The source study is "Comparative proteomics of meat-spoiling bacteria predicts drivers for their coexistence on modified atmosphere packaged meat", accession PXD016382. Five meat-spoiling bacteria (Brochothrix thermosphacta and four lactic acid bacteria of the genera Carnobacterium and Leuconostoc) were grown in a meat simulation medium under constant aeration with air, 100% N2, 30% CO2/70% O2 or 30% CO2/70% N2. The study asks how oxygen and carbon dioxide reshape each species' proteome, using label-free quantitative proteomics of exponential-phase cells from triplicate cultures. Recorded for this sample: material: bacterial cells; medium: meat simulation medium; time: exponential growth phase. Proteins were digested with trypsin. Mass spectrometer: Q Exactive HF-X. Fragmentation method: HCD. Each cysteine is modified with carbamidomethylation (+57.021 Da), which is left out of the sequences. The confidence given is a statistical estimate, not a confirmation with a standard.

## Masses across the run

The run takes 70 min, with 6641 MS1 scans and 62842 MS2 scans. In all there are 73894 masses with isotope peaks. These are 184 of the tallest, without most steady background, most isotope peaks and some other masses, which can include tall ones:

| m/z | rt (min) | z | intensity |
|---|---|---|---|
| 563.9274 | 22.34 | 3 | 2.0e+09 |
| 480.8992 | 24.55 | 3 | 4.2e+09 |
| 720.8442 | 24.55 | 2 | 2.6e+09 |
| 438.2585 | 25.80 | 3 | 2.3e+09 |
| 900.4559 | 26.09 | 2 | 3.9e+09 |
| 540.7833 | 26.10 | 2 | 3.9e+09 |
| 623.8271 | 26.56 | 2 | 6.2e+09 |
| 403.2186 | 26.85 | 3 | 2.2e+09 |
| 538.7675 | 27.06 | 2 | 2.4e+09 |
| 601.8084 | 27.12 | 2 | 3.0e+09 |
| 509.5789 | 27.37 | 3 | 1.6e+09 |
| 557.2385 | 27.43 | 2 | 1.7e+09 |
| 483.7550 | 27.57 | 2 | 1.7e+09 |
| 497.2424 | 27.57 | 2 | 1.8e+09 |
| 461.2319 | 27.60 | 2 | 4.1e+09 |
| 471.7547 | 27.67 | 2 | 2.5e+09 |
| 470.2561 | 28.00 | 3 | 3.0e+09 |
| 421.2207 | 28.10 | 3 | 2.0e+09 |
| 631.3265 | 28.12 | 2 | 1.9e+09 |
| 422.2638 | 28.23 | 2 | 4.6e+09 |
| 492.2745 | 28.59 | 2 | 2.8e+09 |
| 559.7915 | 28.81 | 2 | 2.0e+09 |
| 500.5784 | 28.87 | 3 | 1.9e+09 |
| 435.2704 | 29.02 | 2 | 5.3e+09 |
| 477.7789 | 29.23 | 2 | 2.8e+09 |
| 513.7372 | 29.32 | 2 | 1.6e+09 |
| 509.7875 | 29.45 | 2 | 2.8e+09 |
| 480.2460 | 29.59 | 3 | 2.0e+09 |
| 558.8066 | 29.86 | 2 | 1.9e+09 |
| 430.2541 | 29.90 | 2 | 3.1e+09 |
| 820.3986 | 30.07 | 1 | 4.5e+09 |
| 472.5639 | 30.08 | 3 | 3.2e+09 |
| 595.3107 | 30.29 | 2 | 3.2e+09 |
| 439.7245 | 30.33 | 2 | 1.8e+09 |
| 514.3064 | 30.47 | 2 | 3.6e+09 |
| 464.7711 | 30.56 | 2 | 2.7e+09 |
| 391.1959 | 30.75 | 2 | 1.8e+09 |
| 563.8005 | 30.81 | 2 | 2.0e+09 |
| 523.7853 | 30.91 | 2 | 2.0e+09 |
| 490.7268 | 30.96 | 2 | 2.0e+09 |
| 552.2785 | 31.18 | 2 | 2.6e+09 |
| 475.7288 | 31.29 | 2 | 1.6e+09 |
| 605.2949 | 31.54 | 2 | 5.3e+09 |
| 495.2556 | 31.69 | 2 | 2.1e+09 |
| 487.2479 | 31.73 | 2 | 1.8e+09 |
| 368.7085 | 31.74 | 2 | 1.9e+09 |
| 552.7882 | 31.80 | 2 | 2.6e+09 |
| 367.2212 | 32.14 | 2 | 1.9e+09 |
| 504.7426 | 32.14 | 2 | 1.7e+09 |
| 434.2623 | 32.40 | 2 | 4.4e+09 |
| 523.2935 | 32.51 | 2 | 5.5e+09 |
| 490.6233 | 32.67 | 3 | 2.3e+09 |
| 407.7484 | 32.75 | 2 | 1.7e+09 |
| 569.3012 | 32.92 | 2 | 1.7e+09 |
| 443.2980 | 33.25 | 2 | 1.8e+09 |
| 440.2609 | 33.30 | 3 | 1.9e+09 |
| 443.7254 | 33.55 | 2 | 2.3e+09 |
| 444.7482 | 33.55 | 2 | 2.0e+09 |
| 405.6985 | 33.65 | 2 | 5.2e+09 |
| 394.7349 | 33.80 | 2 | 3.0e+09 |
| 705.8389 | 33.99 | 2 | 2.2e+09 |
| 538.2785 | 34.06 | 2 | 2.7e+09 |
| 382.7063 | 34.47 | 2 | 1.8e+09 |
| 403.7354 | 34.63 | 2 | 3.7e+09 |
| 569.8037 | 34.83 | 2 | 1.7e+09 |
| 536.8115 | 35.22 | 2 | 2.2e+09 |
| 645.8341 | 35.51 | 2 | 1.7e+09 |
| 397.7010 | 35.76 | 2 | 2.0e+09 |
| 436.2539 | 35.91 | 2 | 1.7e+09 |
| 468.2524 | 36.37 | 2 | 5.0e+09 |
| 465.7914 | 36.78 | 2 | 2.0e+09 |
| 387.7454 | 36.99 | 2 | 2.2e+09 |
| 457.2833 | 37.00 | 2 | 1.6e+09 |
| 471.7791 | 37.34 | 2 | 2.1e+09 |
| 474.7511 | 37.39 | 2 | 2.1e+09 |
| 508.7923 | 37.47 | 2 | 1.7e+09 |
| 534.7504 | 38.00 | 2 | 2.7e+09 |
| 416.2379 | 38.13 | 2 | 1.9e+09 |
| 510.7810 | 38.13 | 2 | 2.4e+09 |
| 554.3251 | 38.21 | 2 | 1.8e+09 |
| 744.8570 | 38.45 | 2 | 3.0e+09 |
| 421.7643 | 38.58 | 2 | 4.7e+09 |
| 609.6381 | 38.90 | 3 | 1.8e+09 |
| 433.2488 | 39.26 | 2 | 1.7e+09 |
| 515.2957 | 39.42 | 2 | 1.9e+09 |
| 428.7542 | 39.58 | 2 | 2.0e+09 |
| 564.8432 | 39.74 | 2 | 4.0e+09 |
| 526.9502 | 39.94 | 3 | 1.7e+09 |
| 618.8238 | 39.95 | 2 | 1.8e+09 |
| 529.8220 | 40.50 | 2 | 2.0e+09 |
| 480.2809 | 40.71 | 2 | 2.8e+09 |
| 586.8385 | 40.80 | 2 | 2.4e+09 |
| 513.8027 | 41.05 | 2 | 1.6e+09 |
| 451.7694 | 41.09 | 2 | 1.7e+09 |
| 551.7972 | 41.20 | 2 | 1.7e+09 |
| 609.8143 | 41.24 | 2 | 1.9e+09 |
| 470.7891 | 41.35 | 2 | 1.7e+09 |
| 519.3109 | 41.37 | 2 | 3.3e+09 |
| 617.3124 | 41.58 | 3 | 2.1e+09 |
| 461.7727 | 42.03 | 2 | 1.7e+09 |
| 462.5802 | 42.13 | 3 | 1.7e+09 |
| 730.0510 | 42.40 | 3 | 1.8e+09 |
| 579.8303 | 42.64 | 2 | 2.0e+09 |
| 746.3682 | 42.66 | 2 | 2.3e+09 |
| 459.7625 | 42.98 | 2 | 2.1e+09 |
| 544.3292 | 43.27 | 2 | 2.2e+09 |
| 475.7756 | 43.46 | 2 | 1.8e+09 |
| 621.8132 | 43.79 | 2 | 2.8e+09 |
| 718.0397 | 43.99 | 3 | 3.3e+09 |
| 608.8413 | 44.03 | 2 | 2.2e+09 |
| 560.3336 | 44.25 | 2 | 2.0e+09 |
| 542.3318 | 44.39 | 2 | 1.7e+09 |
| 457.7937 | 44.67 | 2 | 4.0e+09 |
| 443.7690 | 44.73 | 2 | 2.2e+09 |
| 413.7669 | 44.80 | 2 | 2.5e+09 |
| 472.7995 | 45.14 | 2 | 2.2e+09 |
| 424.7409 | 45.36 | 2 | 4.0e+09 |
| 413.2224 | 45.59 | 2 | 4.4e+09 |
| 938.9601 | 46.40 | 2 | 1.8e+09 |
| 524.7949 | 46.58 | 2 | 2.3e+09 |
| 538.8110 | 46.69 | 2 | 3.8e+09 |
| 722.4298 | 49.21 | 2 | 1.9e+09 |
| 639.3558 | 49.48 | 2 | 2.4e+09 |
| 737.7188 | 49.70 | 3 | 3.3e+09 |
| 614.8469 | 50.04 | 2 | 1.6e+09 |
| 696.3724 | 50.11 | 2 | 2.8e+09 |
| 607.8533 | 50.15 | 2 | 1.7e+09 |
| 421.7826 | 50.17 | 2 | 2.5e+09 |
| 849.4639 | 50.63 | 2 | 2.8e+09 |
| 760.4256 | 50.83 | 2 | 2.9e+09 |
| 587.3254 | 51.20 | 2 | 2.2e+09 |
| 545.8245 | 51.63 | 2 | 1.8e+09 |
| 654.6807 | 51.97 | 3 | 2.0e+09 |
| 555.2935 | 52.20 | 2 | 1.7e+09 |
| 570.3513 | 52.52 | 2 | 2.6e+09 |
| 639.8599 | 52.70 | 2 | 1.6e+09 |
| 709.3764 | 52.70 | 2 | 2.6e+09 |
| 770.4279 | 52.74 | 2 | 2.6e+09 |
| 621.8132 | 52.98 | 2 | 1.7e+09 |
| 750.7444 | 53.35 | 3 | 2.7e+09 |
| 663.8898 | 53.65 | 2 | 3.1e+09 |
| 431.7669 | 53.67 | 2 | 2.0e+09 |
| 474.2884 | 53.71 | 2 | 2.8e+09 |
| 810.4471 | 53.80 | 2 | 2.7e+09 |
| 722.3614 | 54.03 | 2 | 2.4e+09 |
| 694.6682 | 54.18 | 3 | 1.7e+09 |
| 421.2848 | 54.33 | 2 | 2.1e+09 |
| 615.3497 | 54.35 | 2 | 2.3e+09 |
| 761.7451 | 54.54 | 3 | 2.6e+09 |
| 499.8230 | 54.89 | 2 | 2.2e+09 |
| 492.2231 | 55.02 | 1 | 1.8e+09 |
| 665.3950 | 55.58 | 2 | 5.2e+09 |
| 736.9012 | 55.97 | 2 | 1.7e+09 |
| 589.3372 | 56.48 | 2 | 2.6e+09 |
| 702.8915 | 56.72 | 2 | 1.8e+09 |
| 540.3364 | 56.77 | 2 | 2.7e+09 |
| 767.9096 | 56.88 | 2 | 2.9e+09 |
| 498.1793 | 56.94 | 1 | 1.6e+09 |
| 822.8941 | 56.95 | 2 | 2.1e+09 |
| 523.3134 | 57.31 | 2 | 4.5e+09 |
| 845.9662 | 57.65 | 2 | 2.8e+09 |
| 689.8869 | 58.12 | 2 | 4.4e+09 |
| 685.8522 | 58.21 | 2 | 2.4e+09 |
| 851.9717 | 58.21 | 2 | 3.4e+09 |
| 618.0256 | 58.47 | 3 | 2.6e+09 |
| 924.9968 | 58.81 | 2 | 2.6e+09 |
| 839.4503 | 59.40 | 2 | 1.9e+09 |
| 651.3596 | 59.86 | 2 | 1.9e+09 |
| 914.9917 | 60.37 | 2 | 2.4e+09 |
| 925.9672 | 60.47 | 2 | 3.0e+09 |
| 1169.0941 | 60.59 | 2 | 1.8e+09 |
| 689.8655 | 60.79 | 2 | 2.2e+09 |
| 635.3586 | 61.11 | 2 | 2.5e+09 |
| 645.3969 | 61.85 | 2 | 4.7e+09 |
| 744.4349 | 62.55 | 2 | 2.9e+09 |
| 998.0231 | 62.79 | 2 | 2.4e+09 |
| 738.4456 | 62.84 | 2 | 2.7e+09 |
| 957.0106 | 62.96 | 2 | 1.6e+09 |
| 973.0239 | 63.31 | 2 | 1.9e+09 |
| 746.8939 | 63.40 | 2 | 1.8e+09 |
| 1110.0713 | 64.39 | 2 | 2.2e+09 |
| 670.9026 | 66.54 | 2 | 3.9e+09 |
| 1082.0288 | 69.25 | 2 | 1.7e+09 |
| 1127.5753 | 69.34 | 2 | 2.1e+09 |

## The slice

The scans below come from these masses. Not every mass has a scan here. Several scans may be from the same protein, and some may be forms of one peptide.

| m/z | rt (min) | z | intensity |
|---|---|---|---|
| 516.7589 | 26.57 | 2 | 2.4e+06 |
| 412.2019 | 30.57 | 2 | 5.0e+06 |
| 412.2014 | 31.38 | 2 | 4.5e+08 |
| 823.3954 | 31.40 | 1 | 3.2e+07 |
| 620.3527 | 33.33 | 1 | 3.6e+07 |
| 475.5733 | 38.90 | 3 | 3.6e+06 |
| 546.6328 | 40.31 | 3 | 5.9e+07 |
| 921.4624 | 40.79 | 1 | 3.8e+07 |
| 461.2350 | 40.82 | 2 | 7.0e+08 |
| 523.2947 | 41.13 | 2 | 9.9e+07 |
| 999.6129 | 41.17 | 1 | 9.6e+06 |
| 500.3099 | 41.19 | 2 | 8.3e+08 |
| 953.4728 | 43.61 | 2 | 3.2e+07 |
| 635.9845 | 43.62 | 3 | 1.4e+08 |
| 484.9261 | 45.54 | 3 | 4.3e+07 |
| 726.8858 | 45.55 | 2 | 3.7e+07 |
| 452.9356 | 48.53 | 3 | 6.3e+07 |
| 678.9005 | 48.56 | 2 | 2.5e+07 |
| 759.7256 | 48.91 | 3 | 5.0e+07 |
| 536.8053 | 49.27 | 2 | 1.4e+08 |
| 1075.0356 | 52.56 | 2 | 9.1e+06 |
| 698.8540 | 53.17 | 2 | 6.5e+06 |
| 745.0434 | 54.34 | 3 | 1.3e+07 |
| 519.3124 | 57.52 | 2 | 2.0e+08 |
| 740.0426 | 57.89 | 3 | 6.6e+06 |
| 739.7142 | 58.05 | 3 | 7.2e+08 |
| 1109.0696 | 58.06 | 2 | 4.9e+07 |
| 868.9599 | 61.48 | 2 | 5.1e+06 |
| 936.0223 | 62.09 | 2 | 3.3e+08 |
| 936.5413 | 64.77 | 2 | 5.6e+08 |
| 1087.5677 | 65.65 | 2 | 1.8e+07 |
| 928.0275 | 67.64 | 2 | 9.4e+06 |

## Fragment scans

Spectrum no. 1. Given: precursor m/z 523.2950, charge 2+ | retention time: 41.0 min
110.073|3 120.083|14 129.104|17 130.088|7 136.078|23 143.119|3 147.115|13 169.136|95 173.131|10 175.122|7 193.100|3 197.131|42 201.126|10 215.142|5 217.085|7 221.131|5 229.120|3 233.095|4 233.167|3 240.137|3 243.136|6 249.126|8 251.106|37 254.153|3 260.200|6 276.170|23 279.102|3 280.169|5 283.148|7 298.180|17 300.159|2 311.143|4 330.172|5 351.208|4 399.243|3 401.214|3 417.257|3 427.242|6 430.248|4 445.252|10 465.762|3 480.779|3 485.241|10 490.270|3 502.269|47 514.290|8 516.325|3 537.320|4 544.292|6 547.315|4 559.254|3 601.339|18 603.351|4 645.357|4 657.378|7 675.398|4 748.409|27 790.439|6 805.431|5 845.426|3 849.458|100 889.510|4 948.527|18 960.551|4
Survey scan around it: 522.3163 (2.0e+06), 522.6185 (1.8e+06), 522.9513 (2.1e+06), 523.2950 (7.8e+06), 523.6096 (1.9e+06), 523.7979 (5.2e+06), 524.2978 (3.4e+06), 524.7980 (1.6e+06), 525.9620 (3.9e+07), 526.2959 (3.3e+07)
Fragment matches: 175.122: y1, 276.170: y2, 502.269: y4, 601.339: y5, 748.409: y6, 849.458: y7, 948.527: y8, 197.131: b2, 298.180: b3, 445.252: b4, 485.241: y4-NH3, 465.762: y8-H2O++, 280.169: b3-H2O, 427.242: b4-H2O, 169.136: a2, 417.257: a4, 514.290: precursor-H2O++, 173.131: int VT-CO, 201.126: int VT, 221.131: int TF-CO, 249.126: int TF, 120.083: imm F
Best hit: PVTFVPETR
Posterior probability: 99%

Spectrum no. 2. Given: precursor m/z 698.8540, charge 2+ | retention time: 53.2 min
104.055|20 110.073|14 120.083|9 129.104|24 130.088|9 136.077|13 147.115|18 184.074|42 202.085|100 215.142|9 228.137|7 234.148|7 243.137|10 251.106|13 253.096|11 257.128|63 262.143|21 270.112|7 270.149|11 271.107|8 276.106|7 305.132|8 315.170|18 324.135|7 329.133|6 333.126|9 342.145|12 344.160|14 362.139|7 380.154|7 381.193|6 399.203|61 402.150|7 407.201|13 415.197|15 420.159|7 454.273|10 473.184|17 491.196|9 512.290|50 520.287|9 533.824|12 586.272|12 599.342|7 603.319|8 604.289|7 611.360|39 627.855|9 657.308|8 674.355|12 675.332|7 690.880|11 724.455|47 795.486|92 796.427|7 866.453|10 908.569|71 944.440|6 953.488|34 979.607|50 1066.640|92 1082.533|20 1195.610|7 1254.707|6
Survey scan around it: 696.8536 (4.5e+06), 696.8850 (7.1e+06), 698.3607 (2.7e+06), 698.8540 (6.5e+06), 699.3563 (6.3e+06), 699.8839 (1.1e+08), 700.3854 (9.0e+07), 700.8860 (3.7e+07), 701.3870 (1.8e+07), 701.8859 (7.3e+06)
Fragment matches: 147.115: y1, 407.201: y3, 520.287: y4, 866.453: y8, 953.488: y9, 1082.533: y10, 1195.610: y11, 202.085: b2, 315.170: b3, 129.104: y1-H2O, 130.088: y1-NH3, 184.074: b2-H2O, 104.055: imm M, 120.083: imm F
Best hit: SNLESAAGFLMEK
Posterior probability: 99%

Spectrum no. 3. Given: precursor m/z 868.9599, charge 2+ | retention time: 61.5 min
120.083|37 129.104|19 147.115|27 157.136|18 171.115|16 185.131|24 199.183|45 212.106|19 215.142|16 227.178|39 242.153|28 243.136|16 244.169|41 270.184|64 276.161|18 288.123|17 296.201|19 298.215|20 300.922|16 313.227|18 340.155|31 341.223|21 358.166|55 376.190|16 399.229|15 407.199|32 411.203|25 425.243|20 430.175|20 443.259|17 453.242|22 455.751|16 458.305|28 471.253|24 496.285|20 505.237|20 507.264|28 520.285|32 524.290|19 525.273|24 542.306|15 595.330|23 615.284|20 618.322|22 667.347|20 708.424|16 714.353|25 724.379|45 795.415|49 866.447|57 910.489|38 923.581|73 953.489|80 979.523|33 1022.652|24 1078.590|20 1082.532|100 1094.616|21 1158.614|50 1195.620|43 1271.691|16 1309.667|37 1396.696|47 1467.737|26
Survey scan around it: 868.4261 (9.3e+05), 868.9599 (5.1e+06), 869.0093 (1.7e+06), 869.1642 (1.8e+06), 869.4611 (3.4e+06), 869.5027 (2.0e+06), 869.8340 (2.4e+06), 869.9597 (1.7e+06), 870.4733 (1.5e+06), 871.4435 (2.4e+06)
Against scan 2, the neutral mass is about 340.21 Da heavier. The peaks in common include that scan's y1, y3, y4, y8, y9, y10 and y11. Shifted by that mass: scan 2's b2 to 542.306 (b6 here).
Fragment matches: 147.115: y1, 276.161: y2, 407.199: y3, 520.285: y4, 724.379: y6, 795.415: y7, 866.447: y8, 953.489: y9, 1082.532: y10, 1195.620: y11, 1309.667: y12, 1396.696: y13, 1467.737: y14, 270.184: b3, 341.223: b4, 542.306: b6, 524.290: b6-H2O, 525.273: b6-NH3, 129.104: a2, 313.227: a4, 157.136: int IA-CO, 171.115: int GI, 185.131: int IA, 215.142: int LE-CO, 242.153: int GIA, 243.136: int LE, 288.123: int ESA, 120.083: imm F
Best hit: VGIASNLESAAGFLMEK
Posterior probability: 99%

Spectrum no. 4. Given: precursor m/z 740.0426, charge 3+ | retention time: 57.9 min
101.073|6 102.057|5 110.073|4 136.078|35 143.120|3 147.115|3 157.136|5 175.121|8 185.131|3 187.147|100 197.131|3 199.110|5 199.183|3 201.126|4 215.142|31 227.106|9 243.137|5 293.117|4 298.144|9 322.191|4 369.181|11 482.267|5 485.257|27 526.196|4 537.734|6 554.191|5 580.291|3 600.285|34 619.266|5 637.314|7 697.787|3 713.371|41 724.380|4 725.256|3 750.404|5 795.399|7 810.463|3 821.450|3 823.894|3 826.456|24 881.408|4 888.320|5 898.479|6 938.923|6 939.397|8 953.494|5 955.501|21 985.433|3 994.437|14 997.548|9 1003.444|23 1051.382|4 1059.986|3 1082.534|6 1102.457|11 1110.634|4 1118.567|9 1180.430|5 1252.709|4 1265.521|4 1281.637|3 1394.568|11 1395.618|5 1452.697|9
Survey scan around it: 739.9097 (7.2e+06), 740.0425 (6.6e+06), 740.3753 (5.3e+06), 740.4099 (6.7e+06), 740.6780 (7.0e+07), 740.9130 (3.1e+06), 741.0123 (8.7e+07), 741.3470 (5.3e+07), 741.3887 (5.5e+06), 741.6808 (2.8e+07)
Compared with scan 3, this peptide measures about 481.20 Da heavier. Shared peaks include that scan's y1, y6, y9 and y10.
Fragment matches: 147.115: y1, 724.380: y6, 953.494: y9, 1082.534: y10, 580.291: b6, 637.314: b7, 750.404: b8, 1118.567: b12-H2O, 102.057: imm E, 110.073: imm H
Best hit: AHASNVGIASN[Deamidated]LESAAGFLMEK
Posterior probability: 75%
Other candidates: AHASNVGIASNLESAAGFLMEK picked at isotope +1 10%

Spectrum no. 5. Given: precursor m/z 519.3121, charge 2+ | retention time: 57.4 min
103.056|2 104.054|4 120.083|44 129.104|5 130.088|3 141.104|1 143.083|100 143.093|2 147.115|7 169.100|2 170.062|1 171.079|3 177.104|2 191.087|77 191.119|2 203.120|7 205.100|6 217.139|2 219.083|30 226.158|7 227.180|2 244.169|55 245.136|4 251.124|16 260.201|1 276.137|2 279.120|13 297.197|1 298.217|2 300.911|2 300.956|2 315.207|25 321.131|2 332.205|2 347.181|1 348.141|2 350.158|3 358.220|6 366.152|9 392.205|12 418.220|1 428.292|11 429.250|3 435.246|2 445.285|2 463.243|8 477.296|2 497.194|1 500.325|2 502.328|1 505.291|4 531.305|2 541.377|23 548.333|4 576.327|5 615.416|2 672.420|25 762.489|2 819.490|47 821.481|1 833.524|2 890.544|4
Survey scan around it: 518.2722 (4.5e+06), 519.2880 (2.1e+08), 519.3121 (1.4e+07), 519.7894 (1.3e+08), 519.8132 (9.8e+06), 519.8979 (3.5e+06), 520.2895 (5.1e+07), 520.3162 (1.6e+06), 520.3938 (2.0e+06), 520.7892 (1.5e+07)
Fragment matches: 147.115: y1, 260.201: y2, 502.328: y4, 615.416: y5, 762.489: y6, 833.524: y7, 890.544: y8, 205.100: b2, 276.137: b3, 129.104: y1-H2O, 130.088: y1-NH3, 177.104: a2, 120.083: imm F
Best hit: FGAFIEIIK
Posterior probability: 90%
Looks chimeric with: SMFMLLAPK (2+), giving 219.083: b2, 244.169: y2, 315.207: y3, 366.152: b3, 428.292: y4, 497.194: b4, 541.377: y5, 672.420: y6, 819.490: y7

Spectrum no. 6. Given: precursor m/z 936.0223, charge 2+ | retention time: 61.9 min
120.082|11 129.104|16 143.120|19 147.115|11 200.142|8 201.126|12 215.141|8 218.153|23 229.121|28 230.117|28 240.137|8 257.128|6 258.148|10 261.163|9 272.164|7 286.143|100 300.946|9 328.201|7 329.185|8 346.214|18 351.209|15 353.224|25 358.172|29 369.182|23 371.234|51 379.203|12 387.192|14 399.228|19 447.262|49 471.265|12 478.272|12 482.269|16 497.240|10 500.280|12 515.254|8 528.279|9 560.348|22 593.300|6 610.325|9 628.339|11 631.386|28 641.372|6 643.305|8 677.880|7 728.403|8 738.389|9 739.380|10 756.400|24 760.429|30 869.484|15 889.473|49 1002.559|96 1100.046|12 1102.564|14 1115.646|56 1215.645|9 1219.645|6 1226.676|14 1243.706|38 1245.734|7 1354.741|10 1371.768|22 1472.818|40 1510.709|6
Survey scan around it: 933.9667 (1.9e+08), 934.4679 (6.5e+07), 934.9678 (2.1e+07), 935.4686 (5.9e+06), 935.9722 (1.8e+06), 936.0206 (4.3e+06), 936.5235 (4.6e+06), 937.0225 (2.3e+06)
Fragment matches: 147.115: y1, 218.153: y2, 346.214: y3, 447.262: y4, 560.348: y5, 631.386: y6, 760.429: y7, 889.473: y8, 1002.559: y9, 1115.646: y10, 1243.706: y11, 1371.768: y12, 1472.818: y13, 229.121: b2, 286.143: b3, 399.228: b4, 500.280: b5, 628.339: b6, 756.400: b7, 869.484: b8, 129.104: y1-H2O, 200.142: y2-H2O, 328.201: y3-H2O, 329.185: y3-NH3, 1226.676: y11-NH3, 1354.741: y12-NH3, 677.880: y12-NH3++, 728.403: y13-NH3++, 482.269: b5-H2O, 610.325: b6-H2O, 738.389: b7-H2O, 739.380: b7-NH3, 201.126: a2, 258.148: a3, 371.234: a4, 215.141: int IT, 230.117: int TQ, 257.128: int QQ, 272.164: int GIT, 387.192: int DGIT, 471.265: int ITQQ
Best hit: IDGITQQILEEALTQAK
Posterior probability: 99%

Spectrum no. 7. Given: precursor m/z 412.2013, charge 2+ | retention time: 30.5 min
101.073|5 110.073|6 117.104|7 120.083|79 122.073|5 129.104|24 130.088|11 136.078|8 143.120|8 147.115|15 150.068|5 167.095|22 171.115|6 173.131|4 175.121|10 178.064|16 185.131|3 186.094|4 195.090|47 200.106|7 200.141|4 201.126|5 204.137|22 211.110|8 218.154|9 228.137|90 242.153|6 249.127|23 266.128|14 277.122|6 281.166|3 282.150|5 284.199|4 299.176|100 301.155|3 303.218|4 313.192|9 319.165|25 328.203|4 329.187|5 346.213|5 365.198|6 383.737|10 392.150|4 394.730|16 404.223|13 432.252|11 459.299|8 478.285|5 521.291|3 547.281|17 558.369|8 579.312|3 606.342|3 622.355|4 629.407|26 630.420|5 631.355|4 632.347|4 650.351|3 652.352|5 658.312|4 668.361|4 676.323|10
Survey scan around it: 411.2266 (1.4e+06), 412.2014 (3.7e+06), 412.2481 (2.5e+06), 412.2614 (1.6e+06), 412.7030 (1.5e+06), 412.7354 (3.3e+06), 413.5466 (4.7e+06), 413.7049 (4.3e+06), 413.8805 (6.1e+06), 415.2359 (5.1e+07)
Fragment matches: 147.115: y1, 204.137: y2, 319.165: y3, 432.252: y4, 547.281: y5, 676.323: y6, 277.122: b2, 392.150: b3, 129.104: y1-H2O, 130.088: y1-NH3, 301.155: y3-H2O, 658.312: y6-H2O, 249.127: a2, 120.083: imm F
Best hit: FEDIDGK
Posterior probability: 99%
Looks chimeric with: RFFGAAR (2+), giving 175.121: y1, 521.291: y5, 579.312: b5, 650.351: b6, 668.361: y6

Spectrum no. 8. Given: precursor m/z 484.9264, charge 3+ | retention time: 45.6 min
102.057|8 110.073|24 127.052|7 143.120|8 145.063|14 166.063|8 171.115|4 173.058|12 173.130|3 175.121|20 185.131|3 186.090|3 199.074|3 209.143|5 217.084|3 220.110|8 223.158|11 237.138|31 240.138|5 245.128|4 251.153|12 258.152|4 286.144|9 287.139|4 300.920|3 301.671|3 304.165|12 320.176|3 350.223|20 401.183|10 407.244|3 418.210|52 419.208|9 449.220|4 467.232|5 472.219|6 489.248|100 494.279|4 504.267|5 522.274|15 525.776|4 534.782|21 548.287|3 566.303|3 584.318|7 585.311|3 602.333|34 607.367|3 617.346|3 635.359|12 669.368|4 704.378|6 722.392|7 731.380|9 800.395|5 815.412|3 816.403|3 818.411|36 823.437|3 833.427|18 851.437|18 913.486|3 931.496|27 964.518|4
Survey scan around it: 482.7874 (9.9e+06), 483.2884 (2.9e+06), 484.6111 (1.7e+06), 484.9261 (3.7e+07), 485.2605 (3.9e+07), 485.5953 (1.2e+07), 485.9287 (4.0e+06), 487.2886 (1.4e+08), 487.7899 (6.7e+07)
Fragment matches: 175.121: y1, 304.165: y2, 418.210: y3, 489.248: y4, 245.128: y4++, 602.333: y5, 301.671: y5++, 731.380: y6, 818.411: y7, 931.496: y8, 534.782: y9++, 584.318: y10++, 669.368: y12++, 173.058: b2, 286.144: b3, 522.274: b5, 635.359: b6, 722.392: b7, 851.437: b8, 964.518: b9, 287.139: y2-NH3, 401.183: y3-NH3, 472.219: y4-NH3, 585.311: y5-NH3, 800.395: y7-H2O, 913.486: y8-H2O, 525.776: y9-H2O++, 504.267: b5-H2O, 617.346: b6-H2O, 704.378: b7-H2O, 833.427: b8-H2O, 566.303: b11-H2O++, 145.063: a2, 494.279: a5, 607.367: a6, 823.437: a8, 143.120: int GL-CO, 171.115: int GL, 185.131: int LA, 186.090: int AN, 199.074: int SE-H2O, 209.143: int VH-CO, 217.084: int SE, 223.158: int HI-CO, 237.138: int VH, 251.153: int HI, 350.223: int LVH, 407.244: int GLVH, 467.232: int HISE, 102.057: imm E, 110.073: imm H
Best hit: DGLVHISELANER
Posterior probability: 99%

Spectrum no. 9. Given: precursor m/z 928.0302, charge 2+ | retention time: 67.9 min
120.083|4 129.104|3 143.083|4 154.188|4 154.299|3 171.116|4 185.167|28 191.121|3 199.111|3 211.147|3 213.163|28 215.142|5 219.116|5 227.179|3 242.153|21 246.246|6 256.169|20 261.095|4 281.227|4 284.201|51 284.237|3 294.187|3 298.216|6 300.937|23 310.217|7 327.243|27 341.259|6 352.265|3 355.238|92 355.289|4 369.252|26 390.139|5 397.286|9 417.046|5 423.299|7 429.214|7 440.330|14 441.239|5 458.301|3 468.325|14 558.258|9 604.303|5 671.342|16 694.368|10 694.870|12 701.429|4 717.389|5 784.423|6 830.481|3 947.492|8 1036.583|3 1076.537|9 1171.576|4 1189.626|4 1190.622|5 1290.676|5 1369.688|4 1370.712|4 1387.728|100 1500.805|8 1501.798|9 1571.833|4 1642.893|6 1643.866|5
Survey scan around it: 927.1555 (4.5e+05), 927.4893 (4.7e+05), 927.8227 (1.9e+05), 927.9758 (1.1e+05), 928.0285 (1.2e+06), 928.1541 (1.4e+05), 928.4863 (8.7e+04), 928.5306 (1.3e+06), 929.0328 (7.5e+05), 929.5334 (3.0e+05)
Fragment matches: 429.214: y4, 558.258: y5, 671.342: y6, 784.423: y7, 947.492: y8, 1076.537: y9, 1189.626: y10, 1290.676: y11, 1387.728: y12, 694.368: y12++, 1500.805: y13, 1571.833: y14, 1642.893: y15, 213.163: b2, 284.201: b3, 355.238: b4, 468.325: b5, 129.104: y1-H2O, 1370.712: y12-NH3, 185.167: a2, 327.243: a4, 440.330: a5, 143.083: int AA, 171.116: int VA, 199.111: int PT, 211.147: int LP, 215.142: int TL, 227.179: int IL, 242.153: int VAA, 256.169: int AAL, 441.239: int PTLE, 604.303: int PTLEY, 717.389: int PTLEYI, 694.870: y12++ isotope, 1190.622: y10 isotope, 1501.798: y13 isotope
Best hit: IVAALPTLEYILEQN[Ammonia-loss]GK
Posterior probability: 35%
Other candidates: IVAALPTLEYILEQ[Ammonia-loss]NGK 20%; IVAALPTIEYILEQ[Ammonia-loss]NGK 20%

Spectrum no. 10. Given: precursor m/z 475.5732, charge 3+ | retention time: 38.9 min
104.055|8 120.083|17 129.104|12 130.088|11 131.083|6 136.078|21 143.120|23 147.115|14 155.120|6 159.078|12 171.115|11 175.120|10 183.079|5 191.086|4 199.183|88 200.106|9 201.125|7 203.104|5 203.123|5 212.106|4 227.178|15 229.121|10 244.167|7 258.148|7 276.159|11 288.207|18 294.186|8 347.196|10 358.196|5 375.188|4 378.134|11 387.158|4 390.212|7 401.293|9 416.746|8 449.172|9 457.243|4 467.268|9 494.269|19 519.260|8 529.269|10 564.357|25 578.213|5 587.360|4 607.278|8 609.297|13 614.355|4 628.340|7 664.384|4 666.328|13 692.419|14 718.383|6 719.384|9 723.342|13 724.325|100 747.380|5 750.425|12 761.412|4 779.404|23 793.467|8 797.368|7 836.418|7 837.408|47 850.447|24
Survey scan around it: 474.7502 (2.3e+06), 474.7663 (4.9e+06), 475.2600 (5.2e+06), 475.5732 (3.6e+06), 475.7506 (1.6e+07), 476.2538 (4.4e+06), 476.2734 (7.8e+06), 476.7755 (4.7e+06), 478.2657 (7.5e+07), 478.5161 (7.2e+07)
Fragment matches: 175.120: y1, 390.212: y3, 519.260: y4, 666.328: y5, 797.368: y6, 529.269: b5, 628.340: b6, 104.055: imm M, 120.083: imm F
Best hit: KDGEVVMFENTR
Posterior probability: 90%

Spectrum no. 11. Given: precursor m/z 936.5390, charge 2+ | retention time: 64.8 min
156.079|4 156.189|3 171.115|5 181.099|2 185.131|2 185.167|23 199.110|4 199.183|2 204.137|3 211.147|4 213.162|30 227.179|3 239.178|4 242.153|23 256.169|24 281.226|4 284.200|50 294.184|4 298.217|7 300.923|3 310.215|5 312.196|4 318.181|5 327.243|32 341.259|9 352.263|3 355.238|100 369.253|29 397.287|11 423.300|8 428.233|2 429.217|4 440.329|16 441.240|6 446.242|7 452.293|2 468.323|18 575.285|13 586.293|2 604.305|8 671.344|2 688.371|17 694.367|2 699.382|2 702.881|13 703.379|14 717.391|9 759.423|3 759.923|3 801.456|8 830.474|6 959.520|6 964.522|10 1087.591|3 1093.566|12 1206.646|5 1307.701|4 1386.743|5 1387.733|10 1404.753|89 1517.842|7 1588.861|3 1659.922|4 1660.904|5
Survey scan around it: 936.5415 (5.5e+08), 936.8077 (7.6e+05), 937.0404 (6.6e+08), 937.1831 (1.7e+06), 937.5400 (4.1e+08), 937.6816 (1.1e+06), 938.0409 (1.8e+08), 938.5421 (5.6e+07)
Fragment matches: 204.137: y2, 318.181: y3, 446.242: y4, 575.285: y5, 688.371: y6, 801.456: y7, 964.522: y8, 1093.566: y9, 1206.646: y10, 1307.701: y11, 1404.753: y12, 702.881: y12++, 1517.842: y13, 759.423: y13++, 1659.922: y15, 213.162: b2, 284.200: b3, 355.238: b4, 468.323: b5, 428.233: y4-H2O, 429.217: y4-NH3, 671.344: y6-NH3, 1386.743: y12-H2O, 1387.733: y12-NH3, 694.367: y12-NH3++, 185.167: a2, 327.243: a4, 440.329: a5, 171.115: int VA, 181.099: int PT-H2O, 185.131: int AL, 199.110: int PT, 199.183: int IL-CO, 211.147: int LP, 227.179: int IL, 242.153: int VAA, 256.169: int AAL, 294.184: int LPT-H2O, 312.196: int LPT, 441.240: int PTLE, 604.305: int PTLEY, 717.391: int PTLEYI, 703.379: y12++ isotope, 759.923: y13++ isotope
Best hit: IVAALPTLEYILEQNGK
Posterior probability: 50%
Other candidates: IVAALPTIEYILEQNGK 50%

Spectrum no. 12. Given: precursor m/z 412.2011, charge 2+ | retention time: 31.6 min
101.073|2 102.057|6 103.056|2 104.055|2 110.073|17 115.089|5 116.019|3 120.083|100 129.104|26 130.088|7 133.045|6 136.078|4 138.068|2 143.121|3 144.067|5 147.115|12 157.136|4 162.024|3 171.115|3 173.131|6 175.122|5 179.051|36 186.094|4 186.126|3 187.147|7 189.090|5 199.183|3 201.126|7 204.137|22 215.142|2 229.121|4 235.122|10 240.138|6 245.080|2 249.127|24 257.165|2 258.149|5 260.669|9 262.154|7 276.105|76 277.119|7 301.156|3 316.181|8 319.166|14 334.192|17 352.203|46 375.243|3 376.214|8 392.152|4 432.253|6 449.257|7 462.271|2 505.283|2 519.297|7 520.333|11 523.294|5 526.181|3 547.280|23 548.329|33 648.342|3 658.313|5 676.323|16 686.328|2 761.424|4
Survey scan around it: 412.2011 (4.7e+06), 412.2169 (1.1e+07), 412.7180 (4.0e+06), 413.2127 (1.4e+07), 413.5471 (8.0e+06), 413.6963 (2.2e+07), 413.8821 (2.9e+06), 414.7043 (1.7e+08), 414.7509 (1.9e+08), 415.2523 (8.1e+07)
Same precursor as scan 7. Recurring here: that scan's b2, b3, y1, y2, y3, y4, y5 and y6.
Fragment matches: 147.115: y1, 204.137: y2, 319.166: y3, 432.253: y4, 547.280: y5, 676.323: y6, 277.119: b2, 392.152: b3, 129.104: y1-H2O, 130.088: y1-NH3, 186.126: y2-H2O, 301.156: y3-H2O, 658.313: y6-H2O, 249.127: a2, 102.057: imm E, 120.083: imm F
Best hit: FEDIDGK
Posterior probability: 99%

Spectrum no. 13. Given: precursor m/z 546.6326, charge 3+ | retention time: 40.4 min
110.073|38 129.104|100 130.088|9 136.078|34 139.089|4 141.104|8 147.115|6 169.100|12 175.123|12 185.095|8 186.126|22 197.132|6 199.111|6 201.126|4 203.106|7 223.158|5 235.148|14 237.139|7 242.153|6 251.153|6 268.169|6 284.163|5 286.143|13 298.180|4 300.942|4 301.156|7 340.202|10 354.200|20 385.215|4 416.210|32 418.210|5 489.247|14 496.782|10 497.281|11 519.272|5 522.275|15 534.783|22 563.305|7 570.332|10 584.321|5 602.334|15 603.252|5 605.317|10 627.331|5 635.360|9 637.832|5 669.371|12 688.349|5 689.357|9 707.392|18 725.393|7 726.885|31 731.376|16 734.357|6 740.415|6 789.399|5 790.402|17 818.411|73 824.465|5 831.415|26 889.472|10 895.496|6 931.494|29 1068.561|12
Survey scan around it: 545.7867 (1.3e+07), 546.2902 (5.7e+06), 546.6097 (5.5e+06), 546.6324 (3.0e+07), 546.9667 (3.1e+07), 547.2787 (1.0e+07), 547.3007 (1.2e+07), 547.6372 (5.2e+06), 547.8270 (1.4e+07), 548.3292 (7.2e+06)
Against scan 8, the neutral mass is about 185.12 Da heavier. Recurring here: scan 8's y3, y4, y5, y6, y7, y8, y9++ and y12++. Shifted by that mass: scan 8's b5 to 707.392 (b7 here).
Fragment matches: 175.123: y1, 418.210: y3, 489.247: y4, 602.334: y5, 731.376: y6, 818.411: y7, 931.494: y8, 1068.561: y9, 534.783: y9++, 669.371: y12++, 726.885: y13++, 186.126: b2, 301.156: b3, 570.332: b6, 707.392: b7, 354.200: b7++, 584.321: y5-H2O, 169.100: b2-NH3, 201.126: int IS, 223.158: int HI-CO, 237.139: int VH, 251.153: int HI, 286.143: int DGL, 385.215: int DGLV, 110.073: imm H
Best hit: GKDGLVHISELANER
Posterior probability: 99%
Looks chimeric with: VPAVFTASATK (2+), giving 147.115: y1, 197.132: b2, 268.169: b3, 725.393: y7, 824.465: y8, 895.496: y9

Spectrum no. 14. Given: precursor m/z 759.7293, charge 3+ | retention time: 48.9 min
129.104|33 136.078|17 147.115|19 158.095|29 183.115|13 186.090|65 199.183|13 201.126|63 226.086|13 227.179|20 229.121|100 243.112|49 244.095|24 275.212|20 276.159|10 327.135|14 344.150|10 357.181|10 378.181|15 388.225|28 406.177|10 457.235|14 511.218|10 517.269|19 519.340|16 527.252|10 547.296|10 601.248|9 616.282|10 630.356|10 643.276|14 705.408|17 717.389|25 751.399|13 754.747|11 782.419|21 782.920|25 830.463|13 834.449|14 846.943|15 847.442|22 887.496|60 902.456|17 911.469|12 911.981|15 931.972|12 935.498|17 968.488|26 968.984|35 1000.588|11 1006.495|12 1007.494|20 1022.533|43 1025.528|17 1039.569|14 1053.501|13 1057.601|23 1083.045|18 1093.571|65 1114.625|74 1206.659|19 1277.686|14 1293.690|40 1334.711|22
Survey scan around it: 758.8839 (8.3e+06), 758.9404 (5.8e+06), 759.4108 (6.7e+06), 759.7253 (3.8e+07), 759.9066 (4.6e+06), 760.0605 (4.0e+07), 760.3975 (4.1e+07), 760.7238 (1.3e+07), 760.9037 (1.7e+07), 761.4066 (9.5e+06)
Fragment matches: 147.115: y1, 275.212: y2, 519.340: y4, 705.408: y6, 834.449: y7, 935.498: y8, 1022.533: y9, 1093.571: y10, 1206.659: y11, 1293.690: y12, 782.419: y15++, 846.943: y16++, 968.488: y18++, 229.121: b2, 457.235: b4, 129.104: y1-H2O, 902.456: y17-NH3++, 1053.501: b10-H2O, 201.126: a2, 344.150: int DID, 357.181: int IDQ, 782.920: y15++ isotope, 847.442: y16++ isotope, 968.984: y18++ isotope
Best hit: IDIDQEGNVSIASTEADMIKK
Posterior probability: 90%

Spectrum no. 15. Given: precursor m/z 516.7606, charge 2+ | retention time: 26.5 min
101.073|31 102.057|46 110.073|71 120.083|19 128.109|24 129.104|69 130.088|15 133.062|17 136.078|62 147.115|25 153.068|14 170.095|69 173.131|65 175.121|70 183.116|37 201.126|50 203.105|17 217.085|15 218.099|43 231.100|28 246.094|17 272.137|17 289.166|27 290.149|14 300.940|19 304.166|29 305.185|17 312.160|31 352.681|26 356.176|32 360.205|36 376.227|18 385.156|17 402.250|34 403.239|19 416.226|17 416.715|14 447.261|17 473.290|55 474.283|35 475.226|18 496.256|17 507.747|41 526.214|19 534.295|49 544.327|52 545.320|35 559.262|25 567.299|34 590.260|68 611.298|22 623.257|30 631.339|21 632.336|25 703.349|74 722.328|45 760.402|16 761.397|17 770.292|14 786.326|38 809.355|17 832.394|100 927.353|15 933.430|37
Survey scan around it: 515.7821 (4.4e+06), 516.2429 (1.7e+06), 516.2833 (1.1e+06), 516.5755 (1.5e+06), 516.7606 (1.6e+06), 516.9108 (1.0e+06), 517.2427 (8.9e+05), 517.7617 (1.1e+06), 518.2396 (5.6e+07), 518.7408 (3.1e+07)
Fragment matches: 175.121: y1, 360.205: y3, 475.226: y4, 590.260: y5, 703.349: y6, 832.394: y7, 933.430: y8, 201.126: b2, 183.116: b2-H2O, 312.160: b3-H2O, 173.131: a2, 507.747: precursor-H2O++, 101.073: imm Q, 102.057: imm E
Best hit: VTEIDN[Deamidated]QGR
Posterior probability: 98%

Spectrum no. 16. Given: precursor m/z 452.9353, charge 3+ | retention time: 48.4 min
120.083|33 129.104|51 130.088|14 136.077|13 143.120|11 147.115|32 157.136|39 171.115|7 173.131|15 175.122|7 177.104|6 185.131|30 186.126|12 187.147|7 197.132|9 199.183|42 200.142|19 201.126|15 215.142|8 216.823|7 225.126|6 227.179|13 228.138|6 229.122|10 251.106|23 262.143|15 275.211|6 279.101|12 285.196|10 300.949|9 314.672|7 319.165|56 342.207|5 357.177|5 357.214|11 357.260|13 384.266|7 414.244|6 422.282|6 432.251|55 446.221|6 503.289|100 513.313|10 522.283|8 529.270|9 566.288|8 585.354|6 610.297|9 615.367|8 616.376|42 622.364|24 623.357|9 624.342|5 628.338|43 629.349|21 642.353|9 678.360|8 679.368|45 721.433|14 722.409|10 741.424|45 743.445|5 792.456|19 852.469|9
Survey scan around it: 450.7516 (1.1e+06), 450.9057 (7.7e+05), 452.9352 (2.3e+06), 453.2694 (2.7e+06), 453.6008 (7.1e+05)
Fragment matches: 147.115: y1, 262.143: y2, 319.165: y3, 432.251: y4, 503.289: y5, 616.376: y6, 285.196: b3, 384.266: b4, 513.313: b5, 628.338: b6, 314.672: b6++, 741.424: b7, 130.088: y1-NH3, 414.244: y4-H2O, 129.104: a2, 143.120: int LG-CO, 157.136: int LA-CO, 171.115: int LG, 185.131: int LA, 186.126: int GK, 201.126: int VE-CO, 229.122: int VE
Best hit: VGKVEDILALGDK
Posterior probability: 99%
Looks chimeric with: IIDYMVAEFKK (3+), giving 227.179: b2, 275.211: y2, 342.207: b3, 422.282: y3, 622.364: y5, 721.433: y6

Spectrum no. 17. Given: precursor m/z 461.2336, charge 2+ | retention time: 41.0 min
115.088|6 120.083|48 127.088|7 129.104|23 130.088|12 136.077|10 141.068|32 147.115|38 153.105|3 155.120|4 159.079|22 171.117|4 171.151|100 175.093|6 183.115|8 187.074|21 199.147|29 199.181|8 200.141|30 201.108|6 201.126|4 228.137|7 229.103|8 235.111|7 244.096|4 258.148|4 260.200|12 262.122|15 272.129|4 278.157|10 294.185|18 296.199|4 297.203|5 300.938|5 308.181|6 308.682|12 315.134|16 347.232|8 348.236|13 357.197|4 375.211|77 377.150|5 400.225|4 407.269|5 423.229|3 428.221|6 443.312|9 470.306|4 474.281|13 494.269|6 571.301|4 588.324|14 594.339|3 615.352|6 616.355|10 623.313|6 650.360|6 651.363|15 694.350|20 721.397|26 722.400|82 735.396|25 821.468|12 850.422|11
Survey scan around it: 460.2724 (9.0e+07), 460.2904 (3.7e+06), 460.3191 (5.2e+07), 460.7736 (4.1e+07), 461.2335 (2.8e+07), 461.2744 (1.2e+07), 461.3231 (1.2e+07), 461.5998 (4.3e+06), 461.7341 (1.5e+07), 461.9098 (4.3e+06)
Fragment matches: 147.115: y1, 278.157: y2, 375.211: y3, 474.281: y4, 588.324: y5, 735.396: y6, 850.422: y7, 187.074: b2, 129.104: y1-H2O, 130.088: y1-NH3, 571.301: y5-NH3, 159.079: a2, 377.150: int DFN, 120.083: imm F
Best hit: ADFNVPMK
Posterior probability: 99%

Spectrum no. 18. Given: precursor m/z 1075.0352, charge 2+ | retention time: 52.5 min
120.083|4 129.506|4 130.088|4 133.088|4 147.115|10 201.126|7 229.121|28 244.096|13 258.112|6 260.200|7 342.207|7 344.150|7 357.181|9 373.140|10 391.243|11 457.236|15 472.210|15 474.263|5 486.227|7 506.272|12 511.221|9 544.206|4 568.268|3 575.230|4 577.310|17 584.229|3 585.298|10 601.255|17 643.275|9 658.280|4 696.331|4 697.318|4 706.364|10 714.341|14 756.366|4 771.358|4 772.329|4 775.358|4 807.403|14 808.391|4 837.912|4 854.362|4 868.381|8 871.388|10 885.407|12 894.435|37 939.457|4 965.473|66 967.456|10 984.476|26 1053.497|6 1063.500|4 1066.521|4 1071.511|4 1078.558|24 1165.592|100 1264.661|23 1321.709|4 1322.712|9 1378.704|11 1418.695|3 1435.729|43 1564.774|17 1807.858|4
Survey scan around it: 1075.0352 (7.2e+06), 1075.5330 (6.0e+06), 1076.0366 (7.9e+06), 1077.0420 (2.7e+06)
Against scan 14, the neutral mass is about 128.11 Da lighter. The peaks in common include that scan's b2, b4 and y1. Moved by the same mass: scan 14's y6 to 577.310 (y5 here), y8 to 807.403 (y7 here), y9 to 894.435 (y8 here), y10 to 965.473 (y9 here), y11 to 1078.558 (y10 here).
Fragment matches: 147.115: y1, 260.200: y2, 391.243: y3, 506.272: y4, 577.310: y5, 807.403: y7, 894.435: y8, 965.473: y9, 1078.558: y10, 1165.592: y11, 1264.661: y12, 1378.704: y13, 1435.729: y14, 1564.774: y15, 1807.858: y17, 229.121: b2, 342.207: b3, 457.236: b4, 585.298: b5, 714.341: b6, 771.358: b7, 885.407: b8, 984.476: b9, 1071.511: b10, 130.088: y1-NH3, 1418.695: y14-NH3, 837.912: y16-H2O++, 568.268: b5-NH3, 696.331: b6-H2O, 697.318: b6-NH3, 868.381: b8-NH3, 967.456: b9-NH3, 1053.497: b10-H2O, 201.126: a2, 1066.521: precursor-NH3++, 244.096: int DQ, 258.112: int QE, 344.150: int DID, 357.181: int IDQ, 373.140: int DQE, 472.210: int DIDQ, 486.227: int IDQE
Best hit: IDIDQEGNVSIASTEADMIK
Posterior probability: 99%

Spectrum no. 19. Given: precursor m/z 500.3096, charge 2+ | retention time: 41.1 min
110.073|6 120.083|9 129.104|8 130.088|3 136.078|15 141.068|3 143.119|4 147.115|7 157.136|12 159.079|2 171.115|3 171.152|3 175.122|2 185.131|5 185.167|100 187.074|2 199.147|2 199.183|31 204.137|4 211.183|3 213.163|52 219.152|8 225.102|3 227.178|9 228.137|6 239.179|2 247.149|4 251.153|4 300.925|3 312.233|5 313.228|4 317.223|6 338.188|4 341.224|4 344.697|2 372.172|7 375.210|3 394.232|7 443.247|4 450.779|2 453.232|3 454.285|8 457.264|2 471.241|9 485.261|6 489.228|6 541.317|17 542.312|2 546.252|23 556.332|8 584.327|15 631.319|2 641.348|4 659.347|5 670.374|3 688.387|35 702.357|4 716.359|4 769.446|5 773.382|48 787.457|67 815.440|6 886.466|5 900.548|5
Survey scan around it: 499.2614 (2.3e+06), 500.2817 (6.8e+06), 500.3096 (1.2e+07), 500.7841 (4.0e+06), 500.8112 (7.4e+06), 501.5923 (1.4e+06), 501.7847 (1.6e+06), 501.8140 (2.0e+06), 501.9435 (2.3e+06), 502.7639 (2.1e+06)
Fragment matches: 147.115: y1, 204.137: y2, 317.223: y3, 454.285: y4, 541.317: y5, 688.387: y6, 344.697: y6++, 787.457: y7, 394.232: y7++, 900.548: y8, 450.779: y8++, 213.163: b2, 312.233: b3, 129.104: y1-H2O, 130.088: y1-NH3, 670.374: y6-H2O, 769.446: y7-H2O, 185.167: a2, 143.119: int LG-CO, 171.115: int LG, 219.152: int VF-CO, 225.102: int SH, 247.149: int VF, 251.153: int HL, 338.188: int SHL, 372.172: int FSH, 471.241: int VFSH, 485.261: int FSHL, 110.073: imm H, 120.083: imm F
Best hit: VIVFSHLGK
Posterior probability: 99%
Looks chimeric with: LLGGIGPCGR (2+), giving 175.122: y1, 227.178: b2, 341.224: b4, 489.228: y4, 546.252: y5, 716.359: y7, 773.382: y8, 886.466: y9

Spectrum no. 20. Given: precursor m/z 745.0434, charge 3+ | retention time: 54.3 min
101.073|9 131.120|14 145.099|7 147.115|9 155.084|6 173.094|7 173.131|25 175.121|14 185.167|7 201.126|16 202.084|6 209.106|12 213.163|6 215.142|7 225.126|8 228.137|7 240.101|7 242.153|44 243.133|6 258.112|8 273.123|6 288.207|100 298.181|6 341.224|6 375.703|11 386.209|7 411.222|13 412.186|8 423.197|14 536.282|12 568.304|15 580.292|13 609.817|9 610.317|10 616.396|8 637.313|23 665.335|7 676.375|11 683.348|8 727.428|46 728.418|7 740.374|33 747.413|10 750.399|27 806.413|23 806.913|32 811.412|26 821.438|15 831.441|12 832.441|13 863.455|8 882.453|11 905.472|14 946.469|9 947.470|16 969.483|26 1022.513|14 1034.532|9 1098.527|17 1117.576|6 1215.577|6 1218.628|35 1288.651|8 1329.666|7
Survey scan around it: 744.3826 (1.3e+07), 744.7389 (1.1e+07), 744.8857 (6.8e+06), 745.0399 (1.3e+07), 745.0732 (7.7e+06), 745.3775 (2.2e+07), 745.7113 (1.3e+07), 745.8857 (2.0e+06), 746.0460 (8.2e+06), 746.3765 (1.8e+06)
Fragment matches: 147.115: y1, 423.197: y3, 536.282: y4, 683.348: y5, 740.374: y6, 811.412: y7, 882.453: y8, 969.483: y9, 1098.527: y10, 209.106: b2, 580.292: b6, 637.313: b7, 750.399: b8, 375.703: b8++, 821.438: b9, 411.222: b9++, 1022.513: b11, 568.304: b12++, 665.335: y5-H2O, 676.375: y6-CH4SO, 747.413: y7-CH4SO, 1034.532: y10-CH4SO, 242.153: int GIA, 273.123: int ASN, 341.224: int VGIA, 386.209: int IASN
Best hit: AHASNVGIASNLESAAGFLM[Oxidation]EK
Posterior probability: 99%

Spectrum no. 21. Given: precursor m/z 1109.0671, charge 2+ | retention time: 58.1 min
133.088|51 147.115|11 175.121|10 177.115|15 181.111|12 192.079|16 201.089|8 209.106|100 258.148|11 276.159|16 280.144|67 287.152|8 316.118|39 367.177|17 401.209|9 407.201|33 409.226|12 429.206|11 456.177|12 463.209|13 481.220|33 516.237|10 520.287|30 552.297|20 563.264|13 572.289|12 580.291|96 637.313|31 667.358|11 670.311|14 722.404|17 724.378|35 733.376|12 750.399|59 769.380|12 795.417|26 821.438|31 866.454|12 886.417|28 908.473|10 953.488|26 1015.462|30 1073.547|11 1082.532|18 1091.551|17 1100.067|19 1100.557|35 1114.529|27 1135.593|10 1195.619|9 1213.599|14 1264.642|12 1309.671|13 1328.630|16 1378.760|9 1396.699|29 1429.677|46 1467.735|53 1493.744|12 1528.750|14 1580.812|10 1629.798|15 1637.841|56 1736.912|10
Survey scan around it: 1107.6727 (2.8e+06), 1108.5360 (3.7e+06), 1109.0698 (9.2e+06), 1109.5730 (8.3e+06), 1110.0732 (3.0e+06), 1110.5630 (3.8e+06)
Against scan 20, this peptide measures about 15.99 Da lighter. Shared peaks include scan 20's b2, b6, b7, b8, b9 and y1. Moved by the same mass: scan 20's y3 to 407.201, y4 to 520.287, y5 to 667.358, y6 to 724.378, y7 to 795.417.
Fragment matches: 147.115: y1, 276.159: y2, 407.201: y3, 520.287: y4, 667.358: y5, 724.378: y6, 795.417: y7, 866.454: y8, 953.488: y9, 1082.532: y10, 1195.619: y11, 1309.671: y12, 1396.699: y13, 1467.735: y14, 1580.812: y15, 1637.841: y16, 1736.912: y17, 1073.547: y21++, 209.106: b2, 280.144: b3, 367.177: b4, 481.220: b5, 580.291: b6, 637.313: b7, 750.399: b8, 821.438: b9, 908.473: b10, 1135.593: b12, 1264.642: b13, 1493.744: b16, 258.148: y2-H2O, 463.209: b5-H2O, 563.264: b6-NH3, 733.376: b8-NH3, 181.111: a2, 552.297: a6, 722.404: a8, 1100.067: precursor-H2O++, 1100.557: precursor-NH3++, 401.209: int LESA
Best hit: AHASNVGIASNLESAAGFLMEK
Posterior probability: 99%

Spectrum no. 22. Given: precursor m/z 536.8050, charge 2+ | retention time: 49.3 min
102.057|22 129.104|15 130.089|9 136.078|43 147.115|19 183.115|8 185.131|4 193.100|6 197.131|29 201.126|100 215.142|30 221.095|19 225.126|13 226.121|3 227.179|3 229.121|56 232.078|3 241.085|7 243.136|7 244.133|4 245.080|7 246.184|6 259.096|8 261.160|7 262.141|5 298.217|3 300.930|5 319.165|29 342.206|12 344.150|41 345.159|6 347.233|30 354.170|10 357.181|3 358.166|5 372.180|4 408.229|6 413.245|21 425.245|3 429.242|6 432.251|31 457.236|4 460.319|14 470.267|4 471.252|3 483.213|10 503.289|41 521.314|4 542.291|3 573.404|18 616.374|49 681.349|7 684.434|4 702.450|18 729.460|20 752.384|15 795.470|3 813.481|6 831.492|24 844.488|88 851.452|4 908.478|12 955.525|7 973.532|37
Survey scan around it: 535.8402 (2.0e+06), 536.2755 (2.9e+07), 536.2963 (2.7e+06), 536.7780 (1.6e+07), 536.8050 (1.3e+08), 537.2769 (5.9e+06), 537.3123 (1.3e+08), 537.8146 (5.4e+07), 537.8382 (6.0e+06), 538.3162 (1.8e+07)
Compared with scan 16, the neutral mass is about 284.19 Da lighter. Recurring here: scan 16's y1, y2, y3, y4, y5 and y6. Shifted by that mass: that scan's b5 to 229.121 (b2 here), b6 to 344.150 (b3 here), b7 to 457.236 (b4 here).
Fragment matches: 147.115: y1, 262.141: y2, 319.165: y3, 432.251: y4, 503.289: y5, 616.374: y6, 729.460: y7, 844.488: y8, 973.532: y9, 229.121: b2, 344.150: b3, 457.236: b4, 129.104: y1-H2O, 130.089: y1-NH3, 244.133: y2-H2O, 955.525: y9-H2O, 908.478: b9-H2O, 201.126: a2, 429.242: a4, 185.131: int LA, 227.179: int IL, 245.080: int ED, 298.217: int ILA, 342.206: int DIL, 357.181: int ALGD, 358.166: int EDI, 413.245: int DILA, 471.252: int EDIL, 102.057: imm E
Best hit: VEDILALGDK
Posterior probability: 99%
Looks chimeric with: YGVACLFNK (2+), giving 221.095: b2, 261.160: y2, 408.229: y3, 521.314: y4, 681.349: y5, 752.384: y6, 851.452: y7

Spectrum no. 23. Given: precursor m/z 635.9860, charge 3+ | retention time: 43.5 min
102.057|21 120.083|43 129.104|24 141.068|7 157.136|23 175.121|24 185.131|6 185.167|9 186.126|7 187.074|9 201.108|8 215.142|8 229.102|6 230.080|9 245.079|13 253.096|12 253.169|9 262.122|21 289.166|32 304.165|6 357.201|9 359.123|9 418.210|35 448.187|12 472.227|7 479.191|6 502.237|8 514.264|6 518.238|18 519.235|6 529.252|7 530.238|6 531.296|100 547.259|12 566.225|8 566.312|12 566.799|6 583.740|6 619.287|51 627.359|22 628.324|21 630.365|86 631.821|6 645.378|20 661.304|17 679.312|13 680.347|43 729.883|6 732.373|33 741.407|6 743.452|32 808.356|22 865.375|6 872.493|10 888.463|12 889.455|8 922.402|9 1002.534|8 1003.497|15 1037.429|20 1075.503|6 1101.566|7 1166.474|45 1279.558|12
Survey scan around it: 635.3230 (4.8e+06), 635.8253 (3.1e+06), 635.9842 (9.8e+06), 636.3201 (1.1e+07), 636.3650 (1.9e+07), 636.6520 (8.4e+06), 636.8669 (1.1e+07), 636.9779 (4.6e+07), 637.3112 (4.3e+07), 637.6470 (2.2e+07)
Fragment matches: 175.121: y1, 289.166: y2, 518.238: y4, 619.287: y5, 732.373: y6, 888.463: y8, 1003.497: y9, 631.821: y11++, 680.347: y12++, 729.883: y13++, 187.074: b2, 448.187: b4, 547.259: b5, 1075.503: b10, 529.252: b10-H2O++, 357.201: int PMK, 472.227: int PMKD, 628.324: int PMKDGV, 120.083: imm F
Best hit: ADFNVPMKDGVITNDNR
Posterior probability: 99%
Looks chimeric with: DHPESIEGGDELVLNER (3+), giving 253.096: b2, 304.165: y2, 418.210: y3, 479.191: b4, 531.296: y4, 566.225: b5, 630.365: y5, 679.312: b6, 743.452: y6, 808.356: b7, 865.375: b8, 872.493: y7, 922.402: b9, 1037.429: b10, 1101.566: y10, 1166.474: b11, 1279.558: b12

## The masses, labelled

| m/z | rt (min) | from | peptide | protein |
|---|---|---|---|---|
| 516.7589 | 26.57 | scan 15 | VTEIDN[Deamidated]QGR | pnp |
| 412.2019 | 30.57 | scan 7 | FEDIDGK | pgk |
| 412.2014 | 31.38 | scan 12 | FEDIDGK | pgk |
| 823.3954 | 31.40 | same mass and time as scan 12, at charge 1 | FEDIDGK | pgk |
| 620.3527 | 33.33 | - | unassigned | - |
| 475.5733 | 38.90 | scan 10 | KDGEVVMFENTR | pgk |
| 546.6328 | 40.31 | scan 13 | GKDGLVHISELANER | pnp |
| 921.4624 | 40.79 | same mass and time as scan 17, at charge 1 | ADFNVPMK | pgk |
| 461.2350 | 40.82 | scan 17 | ADFNVPMK | pgk |
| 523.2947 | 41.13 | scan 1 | PVTFVPETR | pgk |
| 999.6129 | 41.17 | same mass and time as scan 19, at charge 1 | VIVFSHLGK | pgk |
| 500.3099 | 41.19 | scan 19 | VIVFSHLGK | pgk |
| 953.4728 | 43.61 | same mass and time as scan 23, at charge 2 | ADFNVPMKDGVITNDNR | pgk |
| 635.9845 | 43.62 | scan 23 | ADFNVPMKDGVITNDNR | pgk |
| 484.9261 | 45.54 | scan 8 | DGLVHISELANER | pnp |
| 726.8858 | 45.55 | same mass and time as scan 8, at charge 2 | DGLVHISELANER | pnp |
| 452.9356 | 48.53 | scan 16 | VGKVEDILALGDK | pnp |
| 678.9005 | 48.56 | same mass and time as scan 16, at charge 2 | VGKVEDILALGDK | pnp |
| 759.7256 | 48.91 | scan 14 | IDIDQEGNVSIASTEADMIKK | pnp |
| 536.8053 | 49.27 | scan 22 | VEDILALGDK | pnp |
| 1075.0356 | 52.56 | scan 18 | IDIDQEGNVSIASTEADMIK | pnp |
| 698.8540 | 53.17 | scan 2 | SNLESAAGFLMEK | pgk |
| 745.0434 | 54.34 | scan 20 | AHASNVGIASNLESAAGFLM[Oxidation]EK | pgk |
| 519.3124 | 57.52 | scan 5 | FGAFIEIIK | pnp |
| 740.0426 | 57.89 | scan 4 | AHASNVGIASN[Deamidated]LESAAGFLMEK (uncertain) | pgk, if the peptide is right |
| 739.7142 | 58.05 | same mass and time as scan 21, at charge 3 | AHASNVGIASNLESAAGFLMEK | pgk |
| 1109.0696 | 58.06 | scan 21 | AHASNVGIASNLESAAGFLMEK | pgk |
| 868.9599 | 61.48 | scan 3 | VGIASNLESAAGFLMEK | pgk |
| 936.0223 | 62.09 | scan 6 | IDGITQQILEEALTQAK | pnp |
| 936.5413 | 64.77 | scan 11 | IVAALPTLEYILEQNGK (I or L uncertain) | pgk |
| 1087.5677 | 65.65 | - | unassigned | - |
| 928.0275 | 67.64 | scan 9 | IVAALPTLEYILEQN[Ammonia-loss]GK (only a guess) | pgk, if the peptide is right |

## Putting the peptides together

- Scans 1, 2, 3, 7, 10, 11, 12, 17, 19, 20, 21 and 23: 10 peptides of Phosphoglycerate kinase (pgk, A0AAW9JT32). These scans cover residues 20-62, 88-96, 108-126 and 157-178 of its 394 residues. Scans 4 and 9 may belong here too.
- Scans 5, 6, 8, 13, 14, 15, 16, 18 and 22: 9 peptides of Polyribonucleotide nucleotidyltransferase (pnp, A0AAW9JXG9). These scans cover residues 515-531, 591-611, 639-675 and 680-688 of its 704 residues.